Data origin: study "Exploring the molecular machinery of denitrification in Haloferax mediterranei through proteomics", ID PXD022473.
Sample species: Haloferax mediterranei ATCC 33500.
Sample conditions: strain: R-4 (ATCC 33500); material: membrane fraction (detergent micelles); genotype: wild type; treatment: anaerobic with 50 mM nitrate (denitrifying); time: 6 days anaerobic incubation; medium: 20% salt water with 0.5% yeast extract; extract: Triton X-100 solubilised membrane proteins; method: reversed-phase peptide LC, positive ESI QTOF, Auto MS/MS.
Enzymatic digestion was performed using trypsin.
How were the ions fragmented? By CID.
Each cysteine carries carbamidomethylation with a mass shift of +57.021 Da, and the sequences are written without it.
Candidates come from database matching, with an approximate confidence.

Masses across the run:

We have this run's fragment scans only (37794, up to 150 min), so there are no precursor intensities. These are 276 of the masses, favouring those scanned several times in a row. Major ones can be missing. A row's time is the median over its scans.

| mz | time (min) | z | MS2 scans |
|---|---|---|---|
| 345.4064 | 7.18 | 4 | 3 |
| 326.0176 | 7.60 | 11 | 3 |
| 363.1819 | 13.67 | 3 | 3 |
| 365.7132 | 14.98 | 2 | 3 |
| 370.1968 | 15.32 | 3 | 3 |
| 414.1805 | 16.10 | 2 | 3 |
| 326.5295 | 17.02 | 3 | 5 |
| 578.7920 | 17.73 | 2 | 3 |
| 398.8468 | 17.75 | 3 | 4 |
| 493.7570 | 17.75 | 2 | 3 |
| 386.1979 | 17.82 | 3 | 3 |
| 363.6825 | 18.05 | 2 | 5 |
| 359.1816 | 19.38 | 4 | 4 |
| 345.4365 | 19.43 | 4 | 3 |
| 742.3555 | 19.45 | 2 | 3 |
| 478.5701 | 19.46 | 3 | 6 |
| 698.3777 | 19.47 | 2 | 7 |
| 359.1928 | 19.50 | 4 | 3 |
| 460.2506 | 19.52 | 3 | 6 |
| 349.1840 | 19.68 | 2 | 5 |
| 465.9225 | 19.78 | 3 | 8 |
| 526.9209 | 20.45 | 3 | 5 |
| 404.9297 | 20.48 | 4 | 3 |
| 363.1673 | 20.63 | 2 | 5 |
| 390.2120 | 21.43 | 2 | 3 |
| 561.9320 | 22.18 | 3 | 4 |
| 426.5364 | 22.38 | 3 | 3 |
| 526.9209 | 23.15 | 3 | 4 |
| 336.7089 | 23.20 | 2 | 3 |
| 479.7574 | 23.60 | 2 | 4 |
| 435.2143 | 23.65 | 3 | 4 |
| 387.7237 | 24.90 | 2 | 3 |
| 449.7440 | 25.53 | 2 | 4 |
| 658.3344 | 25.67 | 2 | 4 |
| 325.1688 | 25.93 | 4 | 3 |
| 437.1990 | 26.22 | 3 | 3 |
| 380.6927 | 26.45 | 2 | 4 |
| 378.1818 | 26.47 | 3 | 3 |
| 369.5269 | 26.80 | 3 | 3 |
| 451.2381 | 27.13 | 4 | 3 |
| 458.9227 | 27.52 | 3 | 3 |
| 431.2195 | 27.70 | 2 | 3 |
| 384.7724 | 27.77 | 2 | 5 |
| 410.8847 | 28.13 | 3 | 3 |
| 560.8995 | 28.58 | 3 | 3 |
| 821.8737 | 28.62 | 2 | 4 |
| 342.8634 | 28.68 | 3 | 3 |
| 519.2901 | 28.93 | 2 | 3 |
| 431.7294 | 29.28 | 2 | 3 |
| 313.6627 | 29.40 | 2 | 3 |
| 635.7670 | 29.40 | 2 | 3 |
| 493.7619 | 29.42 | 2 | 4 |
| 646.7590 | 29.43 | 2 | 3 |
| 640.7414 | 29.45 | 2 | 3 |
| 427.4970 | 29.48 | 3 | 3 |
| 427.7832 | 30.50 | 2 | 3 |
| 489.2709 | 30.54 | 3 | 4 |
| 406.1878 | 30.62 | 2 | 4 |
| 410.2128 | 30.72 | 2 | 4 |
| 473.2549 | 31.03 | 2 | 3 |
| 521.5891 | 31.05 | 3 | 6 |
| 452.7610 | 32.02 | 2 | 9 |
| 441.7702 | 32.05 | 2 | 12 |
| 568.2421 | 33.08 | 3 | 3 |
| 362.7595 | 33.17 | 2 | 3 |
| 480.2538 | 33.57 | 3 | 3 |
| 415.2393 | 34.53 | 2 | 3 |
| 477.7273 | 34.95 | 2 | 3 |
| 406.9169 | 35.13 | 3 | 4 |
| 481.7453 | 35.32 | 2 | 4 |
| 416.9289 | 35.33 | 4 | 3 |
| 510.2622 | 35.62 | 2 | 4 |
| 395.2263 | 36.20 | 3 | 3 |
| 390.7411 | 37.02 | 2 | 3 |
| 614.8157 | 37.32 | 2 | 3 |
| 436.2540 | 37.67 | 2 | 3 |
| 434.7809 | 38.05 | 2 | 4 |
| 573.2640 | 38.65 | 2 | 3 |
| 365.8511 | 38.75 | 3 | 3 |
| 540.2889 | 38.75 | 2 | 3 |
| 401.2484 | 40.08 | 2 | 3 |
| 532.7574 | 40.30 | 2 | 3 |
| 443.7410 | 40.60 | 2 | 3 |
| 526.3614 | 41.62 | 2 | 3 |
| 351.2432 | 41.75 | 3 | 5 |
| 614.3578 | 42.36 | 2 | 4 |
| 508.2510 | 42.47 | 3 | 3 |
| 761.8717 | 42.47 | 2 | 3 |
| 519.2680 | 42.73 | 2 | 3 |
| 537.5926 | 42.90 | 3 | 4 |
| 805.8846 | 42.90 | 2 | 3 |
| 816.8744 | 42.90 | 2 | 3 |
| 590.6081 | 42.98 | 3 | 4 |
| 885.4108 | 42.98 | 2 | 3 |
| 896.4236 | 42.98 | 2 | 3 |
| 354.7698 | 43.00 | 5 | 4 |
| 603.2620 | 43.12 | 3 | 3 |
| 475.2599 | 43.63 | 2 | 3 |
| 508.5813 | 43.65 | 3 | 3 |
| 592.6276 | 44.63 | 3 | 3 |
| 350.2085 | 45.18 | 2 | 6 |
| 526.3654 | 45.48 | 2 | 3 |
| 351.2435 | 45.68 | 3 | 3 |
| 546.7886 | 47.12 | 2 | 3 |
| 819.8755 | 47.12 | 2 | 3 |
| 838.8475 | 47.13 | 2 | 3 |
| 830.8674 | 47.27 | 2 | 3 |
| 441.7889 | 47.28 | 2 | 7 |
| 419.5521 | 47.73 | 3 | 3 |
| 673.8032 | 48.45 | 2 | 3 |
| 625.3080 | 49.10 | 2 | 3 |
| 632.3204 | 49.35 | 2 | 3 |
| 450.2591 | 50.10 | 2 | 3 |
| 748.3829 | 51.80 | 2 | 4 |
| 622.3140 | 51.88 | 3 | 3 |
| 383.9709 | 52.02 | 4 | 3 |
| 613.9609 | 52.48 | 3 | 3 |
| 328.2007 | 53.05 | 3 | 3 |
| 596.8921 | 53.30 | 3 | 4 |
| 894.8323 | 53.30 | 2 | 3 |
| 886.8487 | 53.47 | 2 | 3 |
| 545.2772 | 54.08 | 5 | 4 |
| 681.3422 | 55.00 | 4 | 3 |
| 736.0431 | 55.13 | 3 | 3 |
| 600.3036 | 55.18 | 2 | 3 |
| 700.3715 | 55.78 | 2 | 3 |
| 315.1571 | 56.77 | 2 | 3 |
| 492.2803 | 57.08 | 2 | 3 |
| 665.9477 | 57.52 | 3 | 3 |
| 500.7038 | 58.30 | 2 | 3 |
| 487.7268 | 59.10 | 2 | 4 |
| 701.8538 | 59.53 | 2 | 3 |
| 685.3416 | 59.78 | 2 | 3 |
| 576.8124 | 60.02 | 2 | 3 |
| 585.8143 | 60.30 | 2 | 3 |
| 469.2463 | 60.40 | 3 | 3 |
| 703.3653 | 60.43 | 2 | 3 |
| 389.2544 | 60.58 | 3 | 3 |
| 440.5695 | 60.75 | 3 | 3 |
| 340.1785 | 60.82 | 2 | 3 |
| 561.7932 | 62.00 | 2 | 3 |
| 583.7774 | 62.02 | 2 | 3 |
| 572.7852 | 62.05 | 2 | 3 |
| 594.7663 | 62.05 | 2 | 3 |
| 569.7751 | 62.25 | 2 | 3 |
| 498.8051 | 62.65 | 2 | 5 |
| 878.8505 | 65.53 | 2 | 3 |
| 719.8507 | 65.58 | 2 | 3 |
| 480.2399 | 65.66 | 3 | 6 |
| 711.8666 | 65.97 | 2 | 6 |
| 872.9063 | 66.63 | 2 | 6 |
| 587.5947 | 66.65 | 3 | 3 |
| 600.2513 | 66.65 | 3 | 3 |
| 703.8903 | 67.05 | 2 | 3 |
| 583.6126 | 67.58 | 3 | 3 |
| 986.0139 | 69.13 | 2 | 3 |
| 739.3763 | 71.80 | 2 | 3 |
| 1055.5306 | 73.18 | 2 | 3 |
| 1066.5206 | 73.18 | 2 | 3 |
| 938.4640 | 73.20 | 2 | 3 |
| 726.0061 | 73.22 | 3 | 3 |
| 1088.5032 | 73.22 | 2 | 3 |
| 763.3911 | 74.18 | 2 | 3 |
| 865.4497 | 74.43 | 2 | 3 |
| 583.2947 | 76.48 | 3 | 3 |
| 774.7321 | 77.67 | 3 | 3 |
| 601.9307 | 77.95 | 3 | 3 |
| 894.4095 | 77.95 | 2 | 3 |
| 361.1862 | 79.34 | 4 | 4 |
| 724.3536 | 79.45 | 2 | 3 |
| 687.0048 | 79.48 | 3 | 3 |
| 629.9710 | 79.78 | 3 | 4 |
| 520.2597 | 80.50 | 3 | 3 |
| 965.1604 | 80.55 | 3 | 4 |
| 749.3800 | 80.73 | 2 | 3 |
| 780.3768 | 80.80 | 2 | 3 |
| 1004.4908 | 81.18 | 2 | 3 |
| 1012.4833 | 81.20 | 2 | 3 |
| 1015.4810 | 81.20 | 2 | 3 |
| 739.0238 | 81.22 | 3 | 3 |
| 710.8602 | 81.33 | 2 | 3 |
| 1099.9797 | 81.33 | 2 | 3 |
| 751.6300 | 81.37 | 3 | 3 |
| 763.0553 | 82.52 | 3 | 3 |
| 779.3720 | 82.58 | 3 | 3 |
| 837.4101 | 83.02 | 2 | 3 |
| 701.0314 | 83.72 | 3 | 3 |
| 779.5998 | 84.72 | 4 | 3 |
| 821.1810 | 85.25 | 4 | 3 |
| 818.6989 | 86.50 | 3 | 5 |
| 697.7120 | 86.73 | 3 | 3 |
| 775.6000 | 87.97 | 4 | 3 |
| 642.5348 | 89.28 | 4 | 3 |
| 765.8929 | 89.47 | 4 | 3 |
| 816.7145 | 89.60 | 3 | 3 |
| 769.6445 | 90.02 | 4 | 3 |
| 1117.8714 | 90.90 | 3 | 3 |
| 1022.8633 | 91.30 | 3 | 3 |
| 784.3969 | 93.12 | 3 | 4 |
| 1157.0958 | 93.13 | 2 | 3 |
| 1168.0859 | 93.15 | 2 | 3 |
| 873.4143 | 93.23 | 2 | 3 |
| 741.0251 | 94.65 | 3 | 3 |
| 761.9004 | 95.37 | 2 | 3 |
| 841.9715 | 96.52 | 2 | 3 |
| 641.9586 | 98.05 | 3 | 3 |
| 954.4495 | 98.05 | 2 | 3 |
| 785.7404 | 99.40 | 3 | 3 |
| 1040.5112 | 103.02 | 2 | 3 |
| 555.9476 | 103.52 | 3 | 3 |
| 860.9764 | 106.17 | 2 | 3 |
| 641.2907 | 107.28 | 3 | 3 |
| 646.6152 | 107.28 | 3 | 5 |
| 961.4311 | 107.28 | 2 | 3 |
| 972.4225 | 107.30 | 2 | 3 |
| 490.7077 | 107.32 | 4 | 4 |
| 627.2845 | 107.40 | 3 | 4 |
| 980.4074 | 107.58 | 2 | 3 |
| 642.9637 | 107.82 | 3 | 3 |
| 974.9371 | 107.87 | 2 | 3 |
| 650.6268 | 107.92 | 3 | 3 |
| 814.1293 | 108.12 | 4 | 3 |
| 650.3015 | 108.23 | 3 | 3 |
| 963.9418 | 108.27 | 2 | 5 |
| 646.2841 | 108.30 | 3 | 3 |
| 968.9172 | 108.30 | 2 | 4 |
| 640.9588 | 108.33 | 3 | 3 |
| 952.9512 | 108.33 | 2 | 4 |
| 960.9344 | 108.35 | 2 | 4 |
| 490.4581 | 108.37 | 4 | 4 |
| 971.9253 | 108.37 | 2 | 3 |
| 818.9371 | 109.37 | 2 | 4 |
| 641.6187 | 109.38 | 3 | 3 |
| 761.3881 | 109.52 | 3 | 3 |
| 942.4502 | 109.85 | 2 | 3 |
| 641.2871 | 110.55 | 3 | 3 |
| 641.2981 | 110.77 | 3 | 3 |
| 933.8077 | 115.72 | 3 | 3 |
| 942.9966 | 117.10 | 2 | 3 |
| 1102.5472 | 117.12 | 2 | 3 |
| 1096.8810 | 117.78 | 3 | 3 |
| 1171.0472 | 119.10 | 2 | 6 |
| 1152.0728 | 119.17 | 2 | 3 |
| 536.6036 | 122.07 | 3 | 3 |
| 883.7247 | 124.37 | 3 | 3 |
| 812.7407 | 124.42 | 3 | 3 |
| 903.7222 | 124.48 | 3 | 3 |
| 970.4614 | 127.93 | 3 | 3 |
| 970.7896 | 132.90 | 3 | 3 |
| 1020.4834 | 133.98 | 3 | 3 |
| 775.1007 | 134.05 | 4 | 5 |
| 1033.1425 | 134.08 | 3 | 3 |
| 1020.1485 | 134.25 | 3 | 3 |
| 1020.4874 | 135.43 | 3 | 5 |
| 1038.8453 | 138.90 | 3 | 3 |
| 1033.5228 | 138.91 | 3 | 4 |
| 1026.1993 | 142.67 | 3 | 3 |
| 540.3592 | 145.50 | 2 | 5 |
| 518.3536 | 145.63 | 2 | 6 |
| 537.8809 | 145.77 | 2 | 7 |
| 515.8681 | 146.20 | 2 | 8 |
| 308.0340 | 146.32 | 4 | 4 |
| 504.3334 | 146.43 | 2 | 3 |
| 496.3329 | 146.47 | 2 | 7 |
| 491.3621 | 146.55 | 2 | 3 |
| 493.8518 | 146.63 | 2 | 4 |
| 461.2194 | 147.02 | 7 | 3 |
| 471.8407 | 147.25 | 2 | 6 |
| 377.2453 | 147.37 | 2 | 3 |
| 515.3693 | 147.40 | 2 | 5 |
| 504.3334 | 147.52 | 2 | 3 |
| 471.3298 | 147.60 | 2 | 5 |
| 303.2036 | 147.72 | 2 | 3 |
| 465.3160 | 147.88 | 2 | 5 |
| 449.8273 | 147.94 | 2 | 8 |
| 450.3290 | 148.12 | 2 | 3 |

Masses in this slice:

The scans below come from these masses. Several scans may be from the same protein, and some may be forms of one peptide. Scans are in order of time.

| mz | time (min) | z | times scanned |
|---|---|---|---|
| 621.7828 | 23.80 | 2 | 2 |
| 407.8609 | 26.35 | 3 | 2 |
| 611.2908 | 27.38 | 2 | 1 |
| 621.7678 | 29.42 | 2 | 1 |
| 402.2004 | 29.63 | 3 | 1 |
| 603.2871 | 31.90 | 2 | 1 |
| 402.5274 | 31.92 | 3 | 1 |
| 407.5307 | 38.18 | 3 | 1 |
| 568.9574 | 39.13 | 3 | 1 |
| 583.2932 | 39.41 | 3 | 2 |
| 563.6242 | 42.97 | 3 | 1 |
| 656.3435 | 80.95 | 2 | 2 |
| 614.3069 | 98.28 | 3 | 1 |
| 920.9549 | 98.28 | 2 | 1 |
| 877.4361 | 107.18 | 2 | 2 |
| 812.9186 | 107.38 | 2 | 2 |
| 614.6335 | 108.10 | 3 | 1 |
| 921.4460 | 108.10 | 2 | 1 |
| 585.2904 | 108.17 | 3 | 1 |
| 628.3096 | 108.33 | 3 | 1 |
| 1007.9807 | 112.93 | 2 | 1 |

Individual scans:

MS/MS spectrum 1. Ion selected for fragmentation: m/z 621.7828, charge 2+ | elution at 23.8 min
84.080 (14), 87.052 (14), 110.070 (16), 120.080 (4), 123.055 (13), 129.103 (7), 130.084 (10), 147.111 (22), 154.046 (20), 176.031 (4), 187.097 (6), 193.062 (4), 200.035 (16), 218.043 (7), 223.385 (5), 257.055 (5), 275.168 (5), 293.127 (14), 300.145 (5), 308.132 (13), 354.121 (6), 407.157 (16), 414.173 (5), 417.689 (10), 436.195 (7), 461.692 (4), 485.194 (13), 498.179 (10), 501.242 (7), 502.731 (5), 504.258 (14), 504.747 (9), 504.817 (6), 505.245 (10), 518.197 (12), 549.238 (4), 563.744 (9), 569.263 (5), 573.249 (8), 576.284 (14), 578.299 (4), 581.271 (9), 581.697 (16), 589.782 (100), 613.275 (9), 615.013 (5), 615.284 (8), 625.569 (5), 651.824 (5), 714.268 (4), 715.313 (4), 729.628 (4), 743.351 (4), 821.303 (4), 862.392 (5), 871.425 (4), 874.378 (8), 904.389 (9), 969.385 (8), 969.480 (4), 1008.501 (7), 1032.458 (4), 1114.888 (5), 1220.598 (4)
Possible sequences:
- SM[Oxidation]HQGIEFQK, carrying a sodium ion in place of a proton (+21.982 Da) at an undetermined site 40%
Peaks accounted for: 589.782 p-CH4SO^2; 147.111 y_1; 110.070 imm(H); 84.080 imm(K-NH3); 308.132 b_3-CH4SO; 130.084 y_1-NH3; 505.245 y_8^2 isotope; 613.275 p-NH3^2; 904.389 b_8-CH4SO; 504.747 y_8^2; 129.103 y_1-H2O; 1008.501 y_8; 436.195 b_4-CH4SO; 354.121 b_3-H2O; 275.168 y_2; 569.263 y_9-H2O^2; 871.425 y_7; 120.080 imm(F)

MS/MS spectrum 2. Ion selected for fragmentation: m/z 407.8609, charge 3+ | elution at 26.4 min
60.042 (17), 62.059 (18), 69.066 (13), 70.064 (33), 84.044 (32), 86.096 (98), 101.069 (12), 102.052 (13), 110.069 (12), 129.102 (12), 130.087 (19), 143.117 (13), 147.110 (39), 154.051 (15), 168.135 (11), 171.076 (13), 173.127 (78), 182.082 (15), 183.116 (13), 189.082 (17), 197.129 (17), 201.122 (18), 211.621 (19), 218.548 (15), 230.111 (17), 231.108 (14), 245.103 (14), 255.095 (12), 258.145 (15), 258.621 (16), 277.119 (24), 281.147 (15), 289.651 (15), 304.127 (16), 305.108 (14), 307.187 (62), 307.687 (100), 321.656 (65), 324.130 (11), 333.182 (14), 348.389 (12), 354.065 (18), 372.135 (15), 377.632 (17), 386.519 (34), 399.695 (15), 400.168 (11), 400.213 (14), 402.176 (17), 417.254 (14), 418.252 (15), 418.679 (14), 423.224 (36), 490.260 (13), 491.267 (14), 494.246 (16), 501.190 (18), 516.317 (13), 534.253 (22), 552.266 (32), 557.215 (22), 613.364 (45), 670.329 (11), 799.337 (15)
Possible sequences:
- SM[Oxidation]HQGIEFQ[Deamidated]K 95%
Peaks accounted for: 86.096 imm(L/I); 147.110 y_1; 423.224 y_3; 552.266 y_4; 84.044 imm(E-H2O); 557.215 b_5; 534.253 y_4-H2O; 130.087 y_1-NH3; 402.176 p-NH3^3; 494.246 y_8^2; 799.337 b_7; 258.145 y_2-H2O; 372.135 b_3; 333.182 y_5^2; 171.076 b_2-CH4SO; 129.102 y_1-H2O; 110.069 imm(H); 400.168 b_7^2

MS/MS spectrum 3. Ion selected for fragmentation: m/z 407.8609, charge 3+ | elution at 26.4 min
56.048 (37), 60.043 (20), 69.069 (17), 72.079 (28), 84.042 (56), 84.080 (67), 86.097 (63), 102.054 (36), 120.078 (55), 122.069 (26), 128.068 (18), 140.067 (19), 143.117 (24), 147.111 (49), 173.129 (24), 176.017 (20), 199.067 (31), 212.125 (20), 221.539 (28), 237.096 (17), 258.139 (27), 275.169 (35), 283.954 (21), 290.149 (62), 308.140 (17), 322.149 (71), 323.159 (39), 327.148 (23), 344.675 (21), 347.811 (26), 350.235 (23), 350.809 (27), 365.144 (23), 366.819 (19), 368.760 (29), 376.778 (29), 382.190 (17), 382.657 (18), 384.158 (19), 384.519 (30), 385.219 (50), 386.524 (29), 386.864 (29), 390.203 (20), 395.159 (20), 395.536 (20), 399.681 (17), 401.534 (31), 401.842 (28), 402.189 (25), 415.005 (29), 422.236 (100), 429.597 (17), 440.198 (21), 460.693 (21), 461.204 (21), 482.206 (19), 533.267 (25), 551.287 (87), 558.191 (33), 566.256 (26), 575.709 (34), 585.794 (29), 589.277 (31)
Possible sequences:
- SM[Oxidation]HQ[Deamidated]GIEFQK 75%
- SM[Oxidation]HQGIEFQK via the M+1 peak 20%
A deamidated peptide is hard to tell from a heavier isotope of the unmodified one.
Fragments explained for the first candidate: 422.236 y_3; 84.080 imm(K-NH3); 86.097 imm(L/I); 84.042 imm(E-H2O); 120.078 imm(F); 147.111 y_1; 102.054 imm(E); 275.169 y_2; 558.191 b_5; 386.524 p-CH4SO^3; 533.267 y_4-H2O; 60.043 a_1

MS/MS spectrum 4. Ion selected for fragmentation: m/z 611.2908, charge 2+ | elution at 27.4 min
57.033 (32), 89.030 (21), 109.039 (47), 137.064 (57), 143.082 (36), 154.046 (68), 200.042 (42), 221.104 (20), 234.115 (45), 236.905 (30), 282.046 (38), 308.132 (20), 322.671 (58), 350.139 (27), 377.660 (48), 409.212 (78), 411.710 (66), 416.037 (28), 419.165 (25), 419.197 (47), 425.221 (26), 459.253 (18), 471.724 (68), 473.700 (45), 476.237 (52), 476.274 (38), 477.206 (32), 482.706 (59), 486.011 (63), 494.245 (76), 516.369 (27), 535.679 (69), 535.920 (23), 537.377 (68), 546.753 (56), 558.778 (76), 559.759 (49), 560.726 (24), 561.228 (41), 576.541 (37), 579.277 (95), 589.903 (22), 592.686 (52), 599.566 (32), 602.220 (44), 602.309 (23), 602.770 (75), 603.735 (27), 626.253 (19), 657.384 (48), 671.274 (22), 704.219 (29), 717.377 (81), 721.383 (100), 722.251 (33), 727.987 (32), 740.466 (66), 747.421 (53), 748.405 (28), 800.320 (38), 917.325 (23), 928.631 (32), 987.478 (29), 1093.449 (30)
Possible sequences: none found

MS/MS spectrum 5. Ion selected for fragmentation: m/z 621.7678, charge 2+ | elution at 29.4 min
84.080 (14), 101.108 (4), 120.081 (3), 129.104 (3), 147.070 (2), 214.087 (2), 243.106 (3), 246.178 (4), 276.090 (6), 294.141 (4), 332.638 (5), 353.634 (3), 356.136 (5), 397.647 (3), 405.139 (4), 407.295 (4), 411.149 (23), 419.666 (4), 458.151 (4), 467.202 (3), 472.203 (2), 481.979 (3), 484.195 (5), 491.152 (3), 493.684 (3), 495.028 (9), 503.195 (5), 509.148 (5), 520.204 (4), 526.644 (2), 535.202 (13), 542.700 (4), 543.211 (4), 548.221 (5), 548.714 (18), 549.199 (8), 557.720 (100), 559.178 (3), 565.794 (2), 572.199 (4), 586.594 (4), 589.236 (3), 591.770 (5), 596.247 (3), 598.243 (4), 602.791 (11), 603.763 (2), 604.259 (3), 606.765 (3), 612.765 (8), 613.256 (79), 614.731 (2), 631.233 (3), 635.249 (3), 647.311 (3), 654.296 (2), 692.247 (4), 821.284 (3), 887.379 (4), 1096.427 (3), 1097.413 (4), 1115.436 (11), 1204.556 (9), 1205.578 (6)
Possible sequences:
- SMHQGIEFQK plus a calcium ion in place of two protons (+37.947 Da), site not determined 85%
Peaks accounted for: 613.256 p-NH3^2; 411.149 b_7^2; 548.714 b_9^2; 84.080 imm(K-NH3); 612.765 p-H2O^2; 484.195 b_4; 356.136 b_3; 572.199 y_4-NH3; 101.108 imm(K); 887.379 y_7; 589.236 y_4; 1096.427 b_9; 120.081 imm(F); 821.284 b_7; 654.296 b_6

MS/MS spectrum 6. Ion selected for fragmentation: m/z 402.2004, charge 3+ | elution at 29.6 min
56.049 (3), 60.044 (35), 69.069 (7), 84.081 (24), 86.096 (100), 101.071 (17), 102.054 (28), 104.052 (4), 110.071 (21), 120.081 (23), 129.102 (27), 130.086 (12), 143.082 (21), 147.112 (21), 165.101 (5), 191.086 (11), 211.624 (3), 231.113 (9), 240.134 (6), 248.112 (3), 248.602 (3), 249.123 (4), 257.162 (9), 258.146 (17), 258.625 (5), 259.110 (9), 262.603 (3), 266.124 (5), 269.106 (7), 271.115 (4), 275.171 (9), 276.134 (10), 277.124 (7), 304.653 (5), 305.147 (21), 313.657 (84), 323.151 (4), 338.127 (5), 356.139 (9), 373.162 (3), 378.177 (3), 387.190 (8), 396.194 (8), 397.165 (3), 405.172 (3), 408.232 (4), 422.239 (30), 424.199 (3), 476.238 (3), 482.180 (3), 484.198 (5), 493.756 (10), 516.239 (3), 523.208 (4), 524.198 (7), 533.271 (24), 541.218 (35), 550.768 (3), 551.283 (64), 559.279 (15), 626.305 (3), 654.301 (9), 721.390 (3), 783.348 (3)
Compared with scan 5, the neutral mass is about 37.94 Da lighter. Shared peaks include scan 5's b_3, b_4 and b_6. Shifted by that mass: that scan's b_7 to 783.348, y_4 to 551.283.
Possible sequences:
- SMHQGIEFQK 99%
Peaks accounted for: 86.096 imm(L/I); 551.283 y_4; 60.044 a_1; 541.218 b_5; 422.239 y_3; 102.054 imm(E); 129.102 y_1-H2O; 84.081 imm(K-NH3); 533.271 y_4-H2O; 120.081 imm(F); 110.071 imm(H); 147.112 y_1; 101.071 imm(Q); 258.146 y_2-NH3; 559.279 y_9^2; 130.086 y_1-NH3; 191.086 a_2; 493.756 y_8^2; 276.134 int FQ; 654.301 b_6; 275.171 y_2; 257.162 y_2-H2O; 356.139 b_3; 396.194 p-H2O^3; 269.106 int MH; 524.198 b_5-NH3; 484.198 b_4; 338.127 b_3-H2O; 266.124 int HQ; 104.052 imm(M); 523.208 b_5-H2O; 271.115 b_5^2; 783.348 b_7; 721.390 y_6; 262.603 b_5-NH3^2; 211.624 y_3^2; 550.768 y_9-NH3^2; 397.165 int MHQ; 626.305 a_6

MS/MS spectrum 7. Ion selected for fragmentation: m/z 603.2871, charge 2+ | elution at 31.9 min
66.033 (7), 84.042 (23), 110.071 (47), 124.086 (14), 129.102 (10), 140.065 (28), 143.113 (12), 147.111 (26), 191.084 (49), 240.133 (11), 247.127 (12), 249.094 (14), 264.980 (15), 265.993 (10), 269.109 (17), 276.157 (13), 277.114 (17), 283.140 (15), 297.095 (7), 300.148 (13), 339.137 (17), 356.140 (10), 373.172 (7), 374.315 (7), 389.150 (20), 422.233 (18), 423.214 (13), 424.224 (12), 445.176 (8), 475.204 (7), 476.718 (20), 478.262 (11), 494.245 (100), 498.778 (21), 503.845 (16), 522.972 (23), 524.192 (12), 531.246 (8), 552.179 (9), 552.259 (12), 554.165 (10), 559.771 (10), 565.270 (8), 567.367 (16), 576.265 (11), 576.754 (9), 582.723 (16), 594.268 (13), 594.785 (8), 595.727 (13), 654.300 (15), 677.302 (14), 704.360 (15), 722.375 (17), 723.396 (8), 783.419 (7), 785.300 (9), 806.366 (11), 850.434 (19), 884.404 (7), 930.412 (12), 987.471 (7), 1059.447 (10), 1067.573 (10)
Compared with scan 6, this peptide measures about 0.98 Da heavier. The peaks in common include that scan's b_3, b_6 and y_1. Shifted by that mass, divided by the ion's charge: that scan's y_2 to 276.157, y_4 to 552.259, y_6 to 722.375, y_8^2 to 494.245, y_9^2 to 559.771.
Possible sequences:
- SMHQGIEFQ[Deamidated]K 99%
Peaks accounted for: 494.245 y_8^2; 191.084 a_2; 110.071 imm(H); 147.111 y_1; 850.434 y_7; 722.375 y_6; 704.360 y_6-H2O; 654.300 b_6; 594.268 p-H2O^2; 276.157 y_2; 930.412 b_8; 552.259 y_4; 524.192 b_5-NH3; 1059.447 b_9; 129.102 y_1-H2O; 356.140 b_3; 559.771 y_9^2; 987.471 y_8

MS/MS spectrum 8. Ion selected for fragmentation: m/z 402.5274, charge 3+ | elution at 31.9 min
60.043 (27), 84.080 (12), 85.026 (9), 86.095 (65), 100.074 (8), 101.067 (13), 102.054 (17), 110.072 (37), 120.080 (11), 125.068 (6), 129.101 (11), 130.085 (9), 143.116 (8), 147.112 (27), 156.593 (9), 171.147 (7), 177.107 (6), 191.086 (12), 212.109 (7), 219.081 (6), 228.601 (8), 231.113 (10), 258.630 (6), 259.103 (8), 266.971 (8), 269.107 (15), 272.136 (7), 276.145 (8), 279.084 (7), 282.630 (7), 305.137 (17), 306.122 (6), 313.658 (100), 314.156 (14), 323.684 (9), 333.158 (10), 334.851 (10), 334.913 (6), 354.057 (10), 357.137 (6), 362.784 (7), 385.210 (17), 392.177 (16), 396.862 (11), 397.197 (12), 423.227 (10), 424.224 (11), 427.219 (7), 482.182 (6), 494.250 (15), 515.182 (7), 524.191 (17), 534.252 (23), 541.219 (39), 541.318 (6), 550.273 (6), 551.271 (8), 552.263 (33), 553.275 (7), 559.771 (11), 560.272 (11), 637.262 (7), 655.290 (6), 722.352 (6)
Same neutral mass as scan 7, at another charge and at about the same time. Shared peaks include scan 7's y_1, y_4, y_8^2 and y_9^2.
Possible sequences:
- SMHQGIEFQ[Deamidated]K 98%
Peaks accounted for: 86.095 imm(L/I); 541.219 b_5; 110.072 imm(H); 552.263 y_4; 147.112 y_1; 534.252 y_4-H2O; 524.191 b_5-NH3; 102.054 imm(E); 392.177 b_7^2; 494.250 y_8^2; 84.080 imm(K-NH3); 191.086 a_2; 129.101 y_1-H2O; 120.080 imm(F); 560.272 y_9^2 isotope; 559.771 y_9^2; 423.227 y_3; 130.085 y_1-NH3; 219.081 b_2

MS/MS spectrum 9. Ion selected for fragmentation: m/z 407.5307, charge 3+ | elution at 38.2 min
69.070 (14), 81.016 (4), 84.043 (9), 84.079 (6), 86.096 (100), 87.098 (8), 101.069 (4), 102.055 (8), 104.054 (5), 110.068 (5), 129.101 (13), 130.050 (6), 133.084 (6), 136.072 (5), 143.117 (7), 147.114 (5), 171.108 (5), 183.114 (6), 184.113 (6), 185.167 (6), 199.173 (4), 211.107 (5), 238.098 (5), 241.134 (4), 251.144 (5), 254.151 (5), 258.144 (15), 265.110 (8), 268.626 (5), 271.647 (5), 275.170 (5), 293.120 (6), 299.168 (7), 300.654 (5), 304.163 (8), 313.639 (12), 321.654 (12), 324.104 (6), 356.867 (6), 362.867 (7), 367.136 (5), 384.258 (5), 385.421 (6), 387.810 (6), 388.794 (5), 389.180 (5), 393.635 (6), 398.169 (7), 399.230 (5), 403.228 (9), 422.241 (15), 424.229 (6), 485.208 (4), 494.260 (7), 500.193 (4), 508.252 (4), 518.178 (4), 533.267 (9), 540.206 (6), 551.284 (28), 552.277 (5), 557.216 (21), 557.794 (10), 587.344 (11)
Compared with scan 2, the neutral mass is about 0.99 Da lighter. The peaks in common include scan 2's b_5 and y_1. Moved by the same mass: scan 2's y_3 to 422.241, y_4 to 551.284.
Possible sequences:
- SM[Oxidation]HQGIEFQK 99%
Peaks accounted for: 86.096 imm(L/I); 551.284 y_4; 557.216 b_5; 258.144 y_2-NH3; 422.241 y_3; 129.101 y_1-H2O; 102.055 imm(E); 87.098 imm(L/I) isotope; 275.170 y_2; 147.114 y_1; 104.054 imm(M); 500.193 b_4

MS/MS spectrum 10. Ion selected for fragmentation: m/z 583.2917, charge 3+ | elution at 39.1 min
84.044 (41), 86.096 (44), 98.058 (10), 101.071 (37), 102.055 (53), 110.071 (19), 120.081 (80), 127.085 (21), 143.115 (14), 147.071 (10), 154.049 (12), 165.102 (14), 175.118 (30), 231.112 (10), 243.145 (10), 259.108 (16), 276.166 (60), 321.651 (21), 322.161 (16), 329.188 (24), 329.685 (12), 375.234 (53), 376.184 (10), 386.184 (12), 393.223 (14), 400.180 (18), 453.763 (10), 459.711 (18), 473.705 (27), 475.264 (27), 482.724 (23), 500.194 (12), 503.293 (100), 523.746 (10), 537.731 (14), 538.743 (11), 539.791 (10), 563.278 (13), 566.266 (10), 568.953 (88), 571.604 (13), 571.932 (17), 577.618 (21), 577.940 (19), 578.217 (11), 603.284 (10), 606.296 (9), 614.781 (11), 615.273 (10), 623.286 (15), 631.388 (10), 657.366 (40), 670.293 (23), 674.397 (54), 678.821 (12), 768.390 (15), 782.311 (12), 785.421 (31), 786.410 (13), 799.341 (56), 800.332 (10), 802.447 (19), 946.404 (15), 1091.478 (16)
Compared with scan 9, the neutral mass is about 527.28 Da heavier. Shared peaks include scan 9's b_4. Moved by the same mass: scan 9's y_1 to 674.397 (y_5 here), y_2 to 802.447 (y_6 here).
Possible sequences:
- SM[Oxidation]HQGIEFQK[Carbamyl]QVTR 85%
Peaks accounted for: 503.293 y_4; 120.081 imm(F); 276.166 y_2; 799.341 b_7; 674.397 y_5; 375.234 y_3; 102.055 imm(E); 86.096 imm(L/I); 84.044 imm(E-H2O); 657.366 y_5-NH3; 101.071 imm(Q); 785.421 y_6-NH3; 175.118 y_1; 473.705 b_8^2; 475.264 y_7^2; 329.188 y_5-NH3^2; 670.293 b_6; 577.618 p-NH3^3; 802.447 y_6; 110.071 imm(H); 400.180 b_7^2; 623.286 b_10^2; 946.404 b_8; 537.731 b_9^2; 393.223 y_6-NH3^2; 782.311 b_7-NH3; 500.194 b_4; 614.781 b_10-NH3^2; 243.145 y_4-H2O^2; 539.791 y_8^2; 606.296 b_6-CH4SO

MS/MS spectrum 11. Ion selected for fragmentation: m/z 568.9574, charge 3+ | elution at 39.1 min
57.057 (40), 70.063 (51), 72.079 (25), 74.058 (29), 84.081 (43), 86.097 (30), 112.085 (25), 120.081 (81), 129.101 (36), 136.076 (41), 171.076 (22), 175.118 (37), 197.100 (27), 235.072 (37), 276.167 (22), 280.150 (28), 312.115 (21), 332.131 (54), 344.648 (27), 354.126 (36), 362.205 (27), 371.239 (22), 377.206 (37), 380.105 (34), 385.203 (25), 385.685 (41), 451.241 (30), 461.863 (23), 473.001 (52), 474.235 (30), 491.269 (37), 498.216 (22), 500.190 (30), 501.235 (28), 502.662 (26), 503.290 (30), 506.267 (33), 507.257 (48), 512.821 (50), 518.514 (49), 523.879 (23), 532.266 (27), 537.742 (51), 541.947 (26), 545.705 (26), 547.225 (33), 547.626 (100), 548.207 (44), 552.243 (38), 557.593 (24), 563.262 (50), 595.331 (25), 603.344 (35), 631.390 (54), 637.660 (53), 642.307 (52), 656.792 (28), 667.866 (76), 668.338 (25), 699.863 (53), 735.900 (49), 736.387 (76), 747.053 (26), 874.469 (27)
Relative to scan 10, the neutral mass is about 43.00 Da lighter. The peaks in common include that scan's b_4, b_9^2, y_1, y_2 and y_4. Shifted by that mass: that scan's y_5 to 631.390.
Possible sequences:
- SM[Oxidation]HQGIEFQKQVTR 90%
Peaks accounted for: 547.626 p-CH4SO^3; 120.081 imm(F); 631.390 y_5; 537.742 b_9^2; 735.900 y_12^2; 84.081 imm(K-NH3); 235.072 b_2; 175.118 y_1; 354.126 b_3-H2O; 603.344 y_10^2; 86.097 imm(L/I); 503.290 y_4; 500.190 b_4; 72.079 imm(V); 276.167 y_2; 171.076 b_2-CH4SO

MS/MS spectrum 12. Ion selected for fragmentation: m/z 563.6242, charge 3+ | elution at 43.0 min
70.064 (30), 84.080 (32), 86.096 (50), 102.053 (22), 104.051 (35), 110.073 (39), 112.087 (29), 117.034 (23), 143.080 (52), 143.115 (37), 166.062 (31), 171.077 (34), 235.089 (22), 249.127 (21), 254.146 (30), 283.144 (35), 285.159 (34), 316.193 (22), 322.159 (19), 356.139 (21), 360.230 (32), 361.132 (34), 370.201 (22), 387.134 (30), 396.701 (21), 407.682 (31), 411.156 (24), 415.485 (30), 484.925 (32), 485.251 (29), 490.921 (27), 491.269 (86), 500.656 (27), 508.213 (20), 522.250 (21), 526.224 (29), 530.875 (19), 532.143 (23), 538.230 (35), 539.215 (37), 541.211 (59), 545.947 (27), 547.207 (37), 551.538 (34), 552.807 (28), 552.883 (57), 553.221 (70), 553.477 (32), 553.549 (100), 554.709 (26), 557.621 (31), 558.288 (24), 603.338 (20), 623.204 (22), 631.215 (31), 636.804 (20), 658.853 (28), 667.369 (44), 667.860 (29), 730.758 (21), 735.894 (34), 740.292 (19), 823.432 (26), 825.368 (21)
Relative to scan 6, the neutral mass is about 484.27 Da heavier. Recurring here: scan 6's b_3 and b_5. Moved by the same mass, divided by the ion's charge: scan 6's y_8^2 to 735.894 (y_12^2 here).
Possible sequences:
- SMHQGIEFQKQVTR 90%
Peaks accounted for: 541.211 b_5; 86.096 imm(L/I); 667.369 y_11^2; 110.073 imm(H); 104.051 imm(M); 735.894 y_12^2; 84.080 imm(K-NH3); 557.621 p-H2O^3; 112.087 imm(R-NH3); 658.853 y_11-NH3^2; 102.053 imm(E); 316.193 y_5^2; 356.139 b_3; 603.338 y_10^2

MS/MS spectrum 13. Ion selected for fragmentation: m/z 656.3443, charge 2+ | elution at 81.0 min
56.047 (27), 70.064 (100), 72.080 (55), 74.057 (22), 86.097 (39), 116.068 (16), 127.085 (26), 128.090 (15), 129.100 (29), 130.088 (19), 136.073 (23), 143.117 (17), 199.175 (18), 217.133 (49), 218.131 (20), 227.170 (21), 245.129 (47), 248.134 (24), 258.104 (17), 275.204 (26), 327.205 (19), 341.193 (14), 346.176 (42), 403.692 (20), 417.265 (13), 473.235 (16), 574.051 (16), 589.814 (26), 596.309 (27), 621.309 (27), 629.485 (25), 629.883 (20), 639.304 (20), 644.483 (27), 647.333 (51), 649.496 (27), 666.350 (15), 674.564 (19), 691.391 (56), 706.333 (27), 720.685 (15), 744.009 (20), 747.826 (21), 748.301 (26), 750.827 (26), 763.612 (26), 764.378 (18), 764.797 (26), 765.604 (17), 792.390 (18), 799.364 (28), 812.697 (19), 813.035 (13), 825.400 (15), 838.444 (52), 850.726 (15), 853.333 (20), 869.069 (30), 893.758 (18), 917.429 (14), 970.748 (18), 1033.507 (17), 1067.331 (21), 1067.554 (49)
Possible sequences:
- PFTQFFQLQR 25%
Peaks accounted for: 70.064 imm(P); 691.391 y_5; 838.444 y_6; 647.333 p-H2O^2; 1067.554 y_8; 217.133 a_2; 245.129 b_2; 346.176 b_3; 86.097 imm(L/I); 621.309 b_5

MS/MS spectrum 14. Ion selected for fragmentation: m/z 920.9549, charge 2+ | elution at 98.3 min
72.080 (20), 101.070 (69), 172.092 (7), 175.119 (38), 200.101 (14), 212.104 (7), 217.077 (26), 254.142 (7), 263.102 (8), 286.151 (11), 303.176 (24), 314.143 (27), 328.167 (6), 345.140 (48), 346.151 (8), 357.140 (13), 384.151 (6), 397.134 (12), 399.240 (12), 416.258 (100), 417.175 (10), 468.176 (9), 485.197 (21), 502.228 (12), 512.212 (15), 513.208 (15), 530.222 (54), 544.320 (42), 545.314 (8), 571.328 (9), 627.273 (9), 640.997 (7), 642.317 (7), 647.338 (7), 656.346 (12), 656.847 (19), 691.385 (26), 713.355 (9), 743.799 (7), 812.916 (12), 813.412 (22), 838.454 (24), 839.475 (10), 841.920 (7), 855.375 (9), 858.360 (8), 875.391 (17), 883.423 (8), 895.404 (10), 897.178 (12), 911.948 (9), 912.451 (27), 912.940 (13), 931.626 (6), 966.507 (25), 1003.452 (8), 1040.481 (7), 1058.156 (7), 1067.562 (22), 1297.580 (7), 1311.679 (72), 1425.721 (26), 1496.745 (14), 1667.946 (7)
Possible sequences:
- SEQANPFTQFFQLQR 99%
Peaks accounted for: 416.258 y_3; 1311.679 y_10; 101.070 imm(Q); 530.222 b_5; 345.140 b_3; 544.320 y_4; 175.119 y_1; 314.143 int QAN; 912.451 p-NH3^2; 691.385 y_5; 1425.721 y_11; 966.507 y_7; 303.176 y_2; 838.454 y_6; 813.412 y_13^2 isotope; 1067.562 y_8; 875.391 b_8; 512.212 b_5-H2O; 200.101 int QA; 1496.745 y_12; 812.916 y_13^2; 502.228 a_5; 399.240 y_3-NH3; 656.346 y_10^2; 286.151 y_2-NH3; 713.355 y_11^2; 911.948 p-H2O^2; 627.273 b_6; 858.360 b_8-NH3; 1003.452 b_9; 647.338 y_10-H2O^2; 212.104 int NP; 1297.580 b_11

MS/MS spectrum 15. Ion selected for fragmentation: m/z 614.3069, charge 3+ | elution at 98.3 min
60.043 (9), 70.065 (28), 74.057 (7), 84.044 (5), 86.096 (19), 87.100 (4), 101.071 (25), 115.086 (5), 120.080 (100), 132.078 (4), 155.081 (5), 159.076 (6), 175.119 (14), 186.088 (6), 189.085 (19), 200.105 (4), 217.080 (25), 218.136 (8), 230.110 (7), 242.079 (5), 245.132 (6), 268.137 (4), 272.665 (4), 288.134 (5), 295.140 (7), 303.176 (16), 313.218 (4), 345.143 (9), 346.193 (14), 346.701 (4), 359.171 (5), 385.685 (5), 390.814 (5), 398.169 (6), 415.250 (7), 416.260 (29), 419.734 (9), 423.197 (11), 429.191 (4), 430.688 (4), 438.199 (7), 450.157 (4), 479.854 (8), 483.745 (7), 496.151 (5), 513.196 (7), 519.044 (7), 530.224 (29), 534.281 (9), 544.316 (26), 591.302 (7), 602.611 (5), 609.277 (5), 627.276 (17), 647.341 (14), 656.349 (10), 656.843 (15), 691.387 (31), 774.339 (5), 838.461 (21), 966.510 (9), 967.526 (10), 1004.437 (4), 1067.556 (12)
The same neutral mass as scan 14, at another charge and at about the same time. Shared peaks include scan 14's y_2, y_3, y_4, y_5, y_6, y_7, y_8 and y_10^2.
Possible sequences:
- SEQANPFTQFFQLQR 99%
Peaks accounted for: 120.080 imm(F); 691.387 y_5; 530.224 b_5; 416.260 y_3; 70.065 imm(P); 544.316 y_4; 217.080 b_2; 101.071 imm(Q); 838.461 y_6; 86.096 imm(L/I); 189.085 a_2; 627.276 b_6; 303.176 y_2; 346.193 y_5^2; 175.119 y_1; 647.341 y_10-H2O^2; 1067.556 y_8; 656.349 y_10^2; 345.143 b_3; 966.510 y_7; 419.734 y_6^2; 534.281 y_8^2; 60.043 imm(S); 513.196 b_5-NH3; 398.169 b_4-H2O; 186.088 int AN; 774.339 b_7; 84.044 imm(E-H2O); 359.171 int NPF; 87.100 imm(L/I) isotope; 272.665 y_4^2

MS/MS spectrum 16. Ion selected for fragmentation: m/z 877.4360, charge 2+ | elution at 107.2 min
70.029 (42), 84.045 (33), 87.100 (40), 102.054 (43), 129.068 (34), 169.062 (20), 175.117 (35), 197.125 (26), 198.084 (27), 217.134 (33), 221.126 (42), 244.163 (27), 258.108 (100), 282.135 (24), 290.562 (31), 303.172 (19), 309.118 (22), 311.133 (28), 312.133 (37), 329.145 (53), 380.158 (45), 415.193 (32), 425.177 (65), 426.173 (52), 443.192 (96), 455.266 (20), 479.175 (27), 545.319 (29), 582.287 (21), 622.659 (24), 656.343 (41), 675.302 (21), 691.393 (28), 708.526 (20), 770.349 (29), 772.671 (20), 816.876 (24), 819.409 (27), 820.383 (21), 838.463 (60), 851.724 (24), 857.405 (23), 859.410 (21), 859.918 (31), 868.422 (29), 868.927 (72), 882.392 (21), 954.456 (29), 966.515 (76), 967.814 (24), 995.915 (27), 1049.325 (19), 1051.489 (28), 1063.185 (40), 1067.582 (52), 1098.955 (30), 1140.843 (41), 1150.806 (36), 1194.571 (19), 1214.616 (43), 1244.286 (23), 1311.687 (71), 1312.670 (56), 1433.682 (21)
Against scan 14, this peptide measures about 87.04 Da lighter. The peaks in common include scan 14's y_1, y_2, y_5, y_6, y_7, y_8, y_10 and y_10^2. Shifted by that mass: scan 14's b_3 to 258.108 (b_2 here), b_5 to 443.192 (b_4 here).
Possible sequences:
- EQANPFTQFFQLQR 99%
Peaks accounted for: 258.108 b_2; 443.192 b_4; 966.515 y_7; 868.927 p-NH3^2; 1311.687 y_10; 425.177 b_4-H2O; 838.463 y_6; 329.145 b_3; 1067.582 y_8; 1214.616 y_9; 102.054 a_1; 656.343 y_10^2; 175.117 y_1; 84.045 imm(E-H2O); 415.193 a_4; 868.422 p-H2O^2; 770.349 b_7-H2O; 691.393 y_5; 311.133 b_3-H2O; 1433.682 b_12-H2O; 303.172 y_2

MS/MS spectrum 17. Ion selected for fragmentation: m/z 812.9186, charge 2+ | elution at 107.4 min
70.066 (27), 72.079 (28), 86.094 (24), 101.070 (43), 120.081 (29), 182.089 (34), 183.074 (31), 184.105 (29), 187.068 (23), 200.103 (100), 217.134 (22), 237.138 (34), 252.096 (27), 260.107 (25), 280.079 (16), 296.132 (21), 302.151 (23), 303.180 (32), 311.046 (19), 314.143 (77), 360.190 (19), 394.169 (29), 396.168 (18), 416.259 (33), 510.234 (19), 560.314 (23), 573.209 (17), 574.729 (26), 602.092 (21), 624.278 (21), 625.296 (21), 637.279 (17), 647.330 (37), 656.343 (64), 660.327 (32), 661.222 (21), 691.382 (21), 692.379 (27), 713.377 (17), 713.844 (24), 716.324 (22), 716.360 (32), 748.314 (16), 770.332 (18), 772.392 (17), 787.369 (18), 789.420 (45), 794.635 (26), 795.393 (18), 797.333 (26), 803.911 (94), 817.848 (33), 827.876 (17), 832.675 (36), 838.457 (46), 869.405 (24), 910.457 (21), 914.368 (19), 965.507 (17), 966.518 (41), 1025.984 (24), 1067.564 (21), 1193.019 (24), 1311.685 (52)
Relative to scan 16, this peptide measures about 129.03 Da lighter. The peaks in common include that scan's y_2, y_5, y_6, y_7, y_8, y_10 and y_10^2.
Possible sequences:
- QANPFTQFFQLQR 99%
Peaks accounted for: 200.103 b_2; 803.911 p-H2O^2; 314.143 b_3; 656.343 y_10^2; 1311.685 y_10; 838.457 y_6; 101.070 a_1; 966.518 y_7; 647.330 y_10-H2O^2; 416.259 y_3; 303.180 y_2; 183.074 b_2-NH3; 394.169 b_4-NH3; 120.081 imm(F); 70.066 imm(P); 86.094 imm(L/I); 296.132 b_3-H2O; 691.382 y_5; 1067.564 y_8; 787.369 b_7; 770.332 b_7-NH3; 713.377 y_11^2

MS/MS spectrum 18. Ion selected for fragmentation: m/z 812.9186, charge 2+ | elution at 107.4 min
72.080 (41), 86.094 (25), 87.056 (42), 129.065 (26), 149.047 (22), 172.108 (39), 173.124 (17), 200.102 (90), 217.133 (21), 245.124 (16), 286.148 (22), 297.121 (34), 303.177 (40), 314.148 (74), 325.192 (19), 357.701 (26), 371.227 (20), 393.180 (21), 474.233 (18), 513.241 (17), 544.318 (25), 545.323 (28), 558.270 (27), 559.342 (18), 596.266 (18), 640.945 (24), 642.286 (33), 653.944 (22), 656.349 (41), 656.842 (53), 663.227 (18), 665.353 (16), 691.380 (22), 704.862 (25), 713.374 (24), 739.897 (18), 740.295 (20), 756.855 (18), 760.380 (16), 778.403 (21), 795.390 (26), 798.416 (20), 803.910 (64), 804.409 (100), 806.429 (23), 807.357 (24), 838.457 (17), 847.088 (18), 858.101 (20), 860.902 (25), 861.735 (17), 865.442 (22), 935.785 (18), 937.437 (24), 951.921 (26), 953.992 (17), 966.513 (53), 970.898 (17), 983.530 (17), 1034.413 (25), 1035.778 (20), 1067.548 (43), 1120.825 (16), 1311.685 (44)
Same precursor as scan 17 and at about the same time. The peaks in common include scan 17's y_2, y_5, y_6, y_7, y_8, y_10, y_10^2 and y_11^2.
Possible sequences:
- QANPFTQFFQLQR 99%
Peaks accounted for: 804.409 p-NH3^2; 200.102 b_2; 314.148 b_3; 803.910 p-H2O^2; 966.513 y_7; 1311.685 y_10; 1067.548 y_8; 87.056 imm(N); 656.349 y_10^2; 303.177 y_2; 172.108 a_2; 297.121 b_3-NH3; 642.286 b_6-NH3; 558.270 b_5; 86.094 imm(L/I); 544.318 y_4; 704.862 y_11-NH3^2; 713.374 y_11^2; 286.148 a_3; 691.380 y_5; 474.233 int PFTQ; 838.457 y_6

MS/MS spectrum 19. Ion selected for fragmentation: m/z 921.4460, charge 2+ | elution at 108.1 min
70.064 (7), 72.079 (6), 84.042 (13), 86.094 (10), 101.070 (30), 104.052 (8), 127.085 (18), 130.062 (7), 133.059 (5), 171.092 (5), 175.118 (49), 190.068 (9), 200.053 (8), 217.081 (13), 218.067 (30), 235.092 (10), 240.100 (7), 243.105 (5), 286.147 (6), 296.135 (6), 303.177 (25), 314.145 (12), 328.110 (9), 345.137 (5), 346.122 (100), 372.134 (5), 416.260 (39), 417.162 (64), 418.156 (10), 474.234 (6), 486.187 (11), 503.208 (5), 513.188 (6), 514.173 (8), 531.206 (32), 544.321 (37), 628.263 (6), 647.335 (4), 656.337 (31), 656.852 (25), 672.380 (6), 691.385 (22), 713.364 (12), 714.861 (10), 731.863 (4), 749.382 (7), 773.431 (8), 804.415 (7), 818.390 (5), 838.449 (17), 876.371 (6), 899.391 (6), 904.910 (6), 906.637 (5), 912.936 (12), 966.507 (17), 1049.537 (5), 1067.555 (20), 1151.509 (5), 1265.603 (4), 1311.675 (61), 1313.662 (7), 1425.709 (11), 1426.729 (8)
Relative to scan 15, the neutral mass is about 0.98 Da heavier. Shared peaks include that scan's y_2, y_3, y_4, y_5, y_6, y_7, y_8 and y_10^2. Moved by the same mass: scan 15's b_3 to 346.122, b_5 to 531.206, b_6 to 628.263.
Possible sequences:
- SEQ[Deamidated]ANPFTQFFQLQR 95%
Peaks accounted for: 346.122 b_3; 417.162 b_4; 1311.675 y_10; 175.118 y_1; 416.260 y_3; 544.321 y_4; 531.206 b_5; 656.337 y_10^2; 101.070 imm(Q); 303.177 y_2; 691.385 y_5; 1067.555 y_8; 966.507 y_7; 838.449 y_6; 217.081 b_2; 912.936 p-NH3^2; 713.364 y_11^2; 1425.709 y_11; 86.094 imm(L/I); 328.110 b_3-H2O; 514.173 b_5-NH3; 804.415 y_13-H2O^2; 70.064 imm(P); 286.147 y_2-NH3; 513.188 b_5-H2O; 628.263 b_6; 876.371 b_8; 474.234 int PFTQ; 1151.509 b_10; 503.208 a_5; 1049.537 y_8-H2O; 647.335 y_10-H2O^2

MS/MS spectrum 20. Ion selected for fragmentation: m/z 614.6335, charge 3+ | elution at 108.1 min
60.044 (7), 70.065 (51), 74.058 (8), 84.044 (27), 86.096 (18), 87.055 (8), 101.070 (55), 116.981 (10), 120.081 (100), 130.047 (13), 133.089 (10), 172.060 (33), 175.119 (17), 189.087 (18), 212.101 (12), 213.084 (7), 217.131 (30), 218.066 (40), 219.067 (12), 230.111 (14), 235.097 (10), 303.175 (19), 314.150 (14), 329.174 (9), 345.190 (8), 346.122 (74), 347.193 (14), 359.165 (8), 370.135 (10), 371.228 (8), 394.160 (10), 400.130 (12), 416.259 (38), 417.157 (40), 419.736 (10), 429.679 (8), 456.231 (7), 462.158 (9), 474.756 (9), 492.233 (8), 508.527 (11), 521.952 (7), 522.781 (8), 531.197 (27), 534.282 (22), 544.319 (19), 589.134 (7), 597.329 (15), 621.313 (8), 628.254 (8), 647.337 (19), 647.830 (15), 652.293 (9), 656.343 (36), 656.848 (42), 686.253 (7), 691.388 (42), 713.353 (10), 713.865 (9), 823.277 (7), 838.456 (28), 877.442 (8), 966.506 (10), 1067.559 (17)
Possible sequences:
- SEQ[Deamidated]ANPFTQFFQLQR 40%
Peaks accounted for: 120.081 imm(F); 346.122 b_3; 101.070 imm(Q); 70.065 imm(P); 656.848 y_10^2 isotope; 691.388 y_5; 417.157 b_4; 416.259 y_3; 656.343 y_10^2; 838.456 y_6; 84.044 imm(E-H2O); 531.197 b_5; 534.282 y_8^2; 303.175 y_2; 544.319 y_4; 647.337 y_10-H2O^2; 86.096 imm(L/I); 189.087 a_2; 175.119 y_1; 1067.559 y_8; 647.830 y_10-NH3^2; 230.111 int TQ; 400.130 b_4-NH3; 212.101 int NP; 713.353 y_11^2; 966.506 y_7; 419.736 y_6^2; 628.254 b_6; 87.055 imm(N); 60.044 a_1

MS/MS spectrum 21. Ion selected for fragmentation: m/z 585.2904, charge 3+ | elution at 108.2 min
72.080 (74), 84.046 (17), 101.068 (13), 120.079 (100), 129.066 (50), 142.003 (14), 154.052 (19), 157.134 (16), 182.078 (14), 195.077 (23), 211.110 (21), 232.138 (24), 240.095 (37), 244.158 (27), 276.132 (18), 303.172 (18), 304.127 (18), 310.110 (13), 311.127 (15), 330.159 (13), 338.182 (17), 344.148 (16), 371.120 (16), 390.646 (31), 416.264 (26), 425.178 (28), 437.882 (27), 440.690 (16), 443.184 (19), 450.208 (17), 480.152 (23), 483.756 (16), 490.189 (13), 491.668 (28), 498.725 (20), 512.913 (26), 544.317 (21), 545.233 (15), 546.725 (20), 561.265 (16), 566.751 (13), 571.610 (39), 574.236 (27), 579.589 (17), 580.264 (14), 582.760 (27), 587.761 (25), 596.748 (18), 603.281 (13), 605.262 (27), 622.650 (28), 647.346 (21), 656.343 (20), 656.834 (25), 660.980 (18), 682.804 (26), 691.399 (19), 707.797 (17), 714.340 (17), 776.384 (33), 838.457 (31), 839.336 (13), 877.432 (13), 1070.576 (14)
Same neutral mass as scan 16, at another charge. The peaks in common include scan 16's b_4, y_2, y_5, y_6 and y_10^2.
Possible sequences:
- EQANPFTQFFQLQR 99%
Peaks accounted for: 120.079 imm(F); 240.095 b_2-H2O; 838.457 y_6; 425.178 b_4-H2O; 416.264 y_3; 544.317 y_4; 647.346 y_10-H2O^2; 656.343 y_10^2; 443.184 b_4; 691.399 y_5; 303.172 y_2; 483.756 y_7^2; 311.127 b_3-H2O; 877.432 p^2

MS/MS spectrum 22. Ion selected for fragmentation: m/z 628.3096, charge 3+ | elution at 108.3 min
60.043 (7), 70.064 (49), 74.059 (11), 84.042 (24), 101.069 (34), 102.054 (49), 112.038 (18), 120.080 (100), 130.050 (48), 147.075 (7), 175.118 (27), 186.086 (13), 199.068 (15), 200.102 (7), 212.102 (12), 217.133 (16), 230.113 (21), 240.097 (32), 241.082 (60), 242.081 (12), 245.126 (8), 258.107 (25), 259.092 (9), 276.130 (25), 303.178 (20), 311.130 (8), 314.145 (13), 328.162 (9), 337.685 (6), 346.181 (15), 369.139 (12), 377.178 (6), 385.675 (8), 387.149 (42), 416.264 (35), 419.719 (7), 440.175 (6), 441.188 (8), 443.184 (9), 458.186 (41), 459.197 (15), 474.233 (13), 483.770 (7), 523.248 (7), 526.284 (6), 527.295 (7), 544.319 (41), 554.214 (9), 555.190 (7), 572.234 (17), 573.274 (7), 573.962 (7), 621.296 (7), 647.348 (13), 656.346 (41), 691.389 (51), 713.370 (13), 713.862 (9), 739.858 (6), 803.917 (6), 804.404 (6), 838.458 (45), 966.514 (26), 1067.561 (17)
Relative to scan 15, this peptide measures about 42.01 Da heavier. The peaks in common include scan 15's y_2, y_3, y_4, y_5, y_6, y_7, y_8 and y_10^2. Shifted by that mass: scan 15's b_2 to 259.092, b_3 to 387.149, b_5 to 572.234.
Possible sequences:
- [Acetyl]-SEQANPFTQFFQLQR 99%
Peaks accounted for: 120.080 imm(F); 241.082 b_2-H2O; 691.389 y_5; 70.064 imm(P); 102.054 a_1; 130.050 b_1; 838.458 y_6; 387.149 b_3; 544.319 y_4; 656.346 y_10^2; 458.186 b_4; 416.264 y_3; 240.097 int EQ-H2O; 175.118 y_1; 966.514 y_7; 258.107 int EQ; 230.113 int TQ; 303.178 y_2; 1067.561 y_8; 572.234 b_5; 217.133 int PF-CO; 647.348 y_10-H2O^2; 314.145 int QAN; 713.370 y_11^2; 474.233 int PFTQ; 186.086 int AN; 369.139 b_3-H2O; 212.102 int NP; 74.059 imm(T); 554.214 b_5-H2O; 259.092 b_2; 245.126 int PF; 200.102 int QA; 60.043 imm(S); 527.295 y_4-NH3; 803.917 y_13-H2O^2; 804.404 y_13-NH3^2; 337.685 y_5-NH3^2; 440.175 b_4-H2O

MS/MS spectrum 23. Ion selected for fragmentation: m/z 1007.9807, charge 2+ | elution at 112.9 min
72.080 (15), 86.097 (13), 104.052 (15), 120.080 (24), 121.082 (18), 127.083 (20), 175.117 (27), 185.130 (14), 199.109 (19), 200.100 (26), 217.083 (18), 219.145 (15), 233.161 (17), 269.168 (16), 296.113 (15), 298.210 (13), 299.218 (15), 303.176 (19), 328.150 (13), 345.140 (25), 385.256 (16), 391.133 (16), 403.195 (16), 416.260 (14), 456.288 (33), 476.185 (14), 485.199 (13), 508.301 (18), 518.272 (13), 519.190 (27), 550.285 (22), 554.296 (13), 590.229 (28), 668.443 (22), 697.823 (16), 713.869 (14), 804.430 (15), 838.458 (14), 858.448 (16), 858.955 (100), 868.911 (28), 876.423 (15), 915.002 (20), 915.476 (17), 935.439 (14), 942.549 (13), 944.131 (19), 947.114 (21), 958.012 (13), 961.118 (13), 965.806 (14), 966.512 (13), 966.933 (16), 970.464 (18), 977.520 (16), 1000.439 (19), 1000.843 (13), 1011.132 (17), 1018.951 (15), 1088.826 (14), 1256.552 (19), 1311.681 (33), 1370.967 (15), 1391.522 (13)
Against scan 15, this peptide measures about 174.05 Da heavier. Shared peaks include that scan's y_1, y_2, y_3, y_6 and y_7. Moved by the same mass: scan 15's b_2 to 391.133 (b_3 here), b_3 to 519.190 (b_4 here).
Possible sequences:
- [Carbamyl]-MSEQANPFTQFFQLQR 90%
Peaks accounted for: 1311.681 y_10; 590.229 b_5; 868.911 y_14-NH3^2; 175.117 y_1; 519.190 b_4; 345.140 int SEQ; 120.080 imm(F); 303.176 y_2; 391.133 b_3; 104.052 imm(M); 838.458 y_6; 416.260 y_3; 86.097 imm(L/I); 966.512 y_7

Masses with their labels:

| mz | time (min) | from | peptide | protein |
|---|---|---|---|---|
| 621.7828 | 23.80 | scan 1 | SM[Oxidation]HQGIEFQK and a sodium ion in place of a proton (+21.982 Da), position not fixed by the fragments (only a guess) | phaP, if the peptide is right |
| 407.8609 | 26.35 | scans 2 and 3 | SM[Oxidation]HQGIEFQ[Deamidated]K | phaP |
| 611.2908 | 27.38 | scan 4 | unknown | - |
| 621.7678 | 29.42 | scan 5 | SMHQGIEFQK with a calcium ion in place of two protons (+37.947 Da) (unlocalised) | phaP |
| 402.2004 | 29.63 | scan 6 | SMHQGIEFQK | phaP |
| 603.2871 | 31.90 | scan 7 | SMHQGIEFQ[Deamidated]K | phaP |
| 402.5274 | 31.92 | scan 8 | SMHQGIEFQ[Deamidated]K | phaP |
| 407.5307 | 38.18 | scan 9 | SM[Oxidation]HQGIEFQK | phaP |
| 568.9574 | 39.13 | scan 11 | SM[Oxidation]HQGIEFQKQVTR | phaP |
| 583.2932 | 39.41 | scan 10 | SM[Oxidation]HQGIEFQK[Carbamyl]QVTR | phaP |
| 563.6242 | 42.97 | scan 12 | SMHQGIEFQKQVTR | phaP |
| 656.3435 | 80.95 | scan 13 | PFTQFFQLQR (only a guess) | phaP, if the peptide is right |
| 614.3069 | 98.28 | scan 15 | SEQANPFTQFFQLQR | phaP |
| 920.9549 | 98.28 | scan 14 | SEQANPFTQFFQLQR | phaP |
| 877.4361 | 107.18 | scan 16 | EQANPFTQFFQLQR | phaP |
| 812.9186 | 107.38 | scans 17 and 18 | QANPFTQFFQLQR | phaP |
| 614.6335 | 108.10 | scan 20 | SEQ[Deamidated]ANPFTQFFQLQR (only a guess) | phaP, if the peptide is right |
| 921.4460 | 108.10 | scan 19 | SEQ[Deamidated]ANPFTQFFQLQR | phaP |
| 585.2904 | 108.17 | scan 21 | EQANPFTQFFQLQR | phaP |
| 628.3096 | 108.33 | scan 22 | [Acetyl]-SEQANPFTQFFQLQR | phaP |
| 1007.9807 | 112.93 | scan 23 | [Carbamyl]-MSEQANPFTQFFQLQR | phaP |

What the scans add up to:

- Scans 2, 3, 5, 6, 7, 8, 9, 10, 11, 12, 14, 15, 16, 17, 18, 19, 21, 22 and 23: 6 peptides of PHA granule-associated protein PhaP (phaP, I3R9Z2). These scans cover residues 1-16 and 25-38 of its 154 residues. Scans 1, 13 and 20 may belong here too.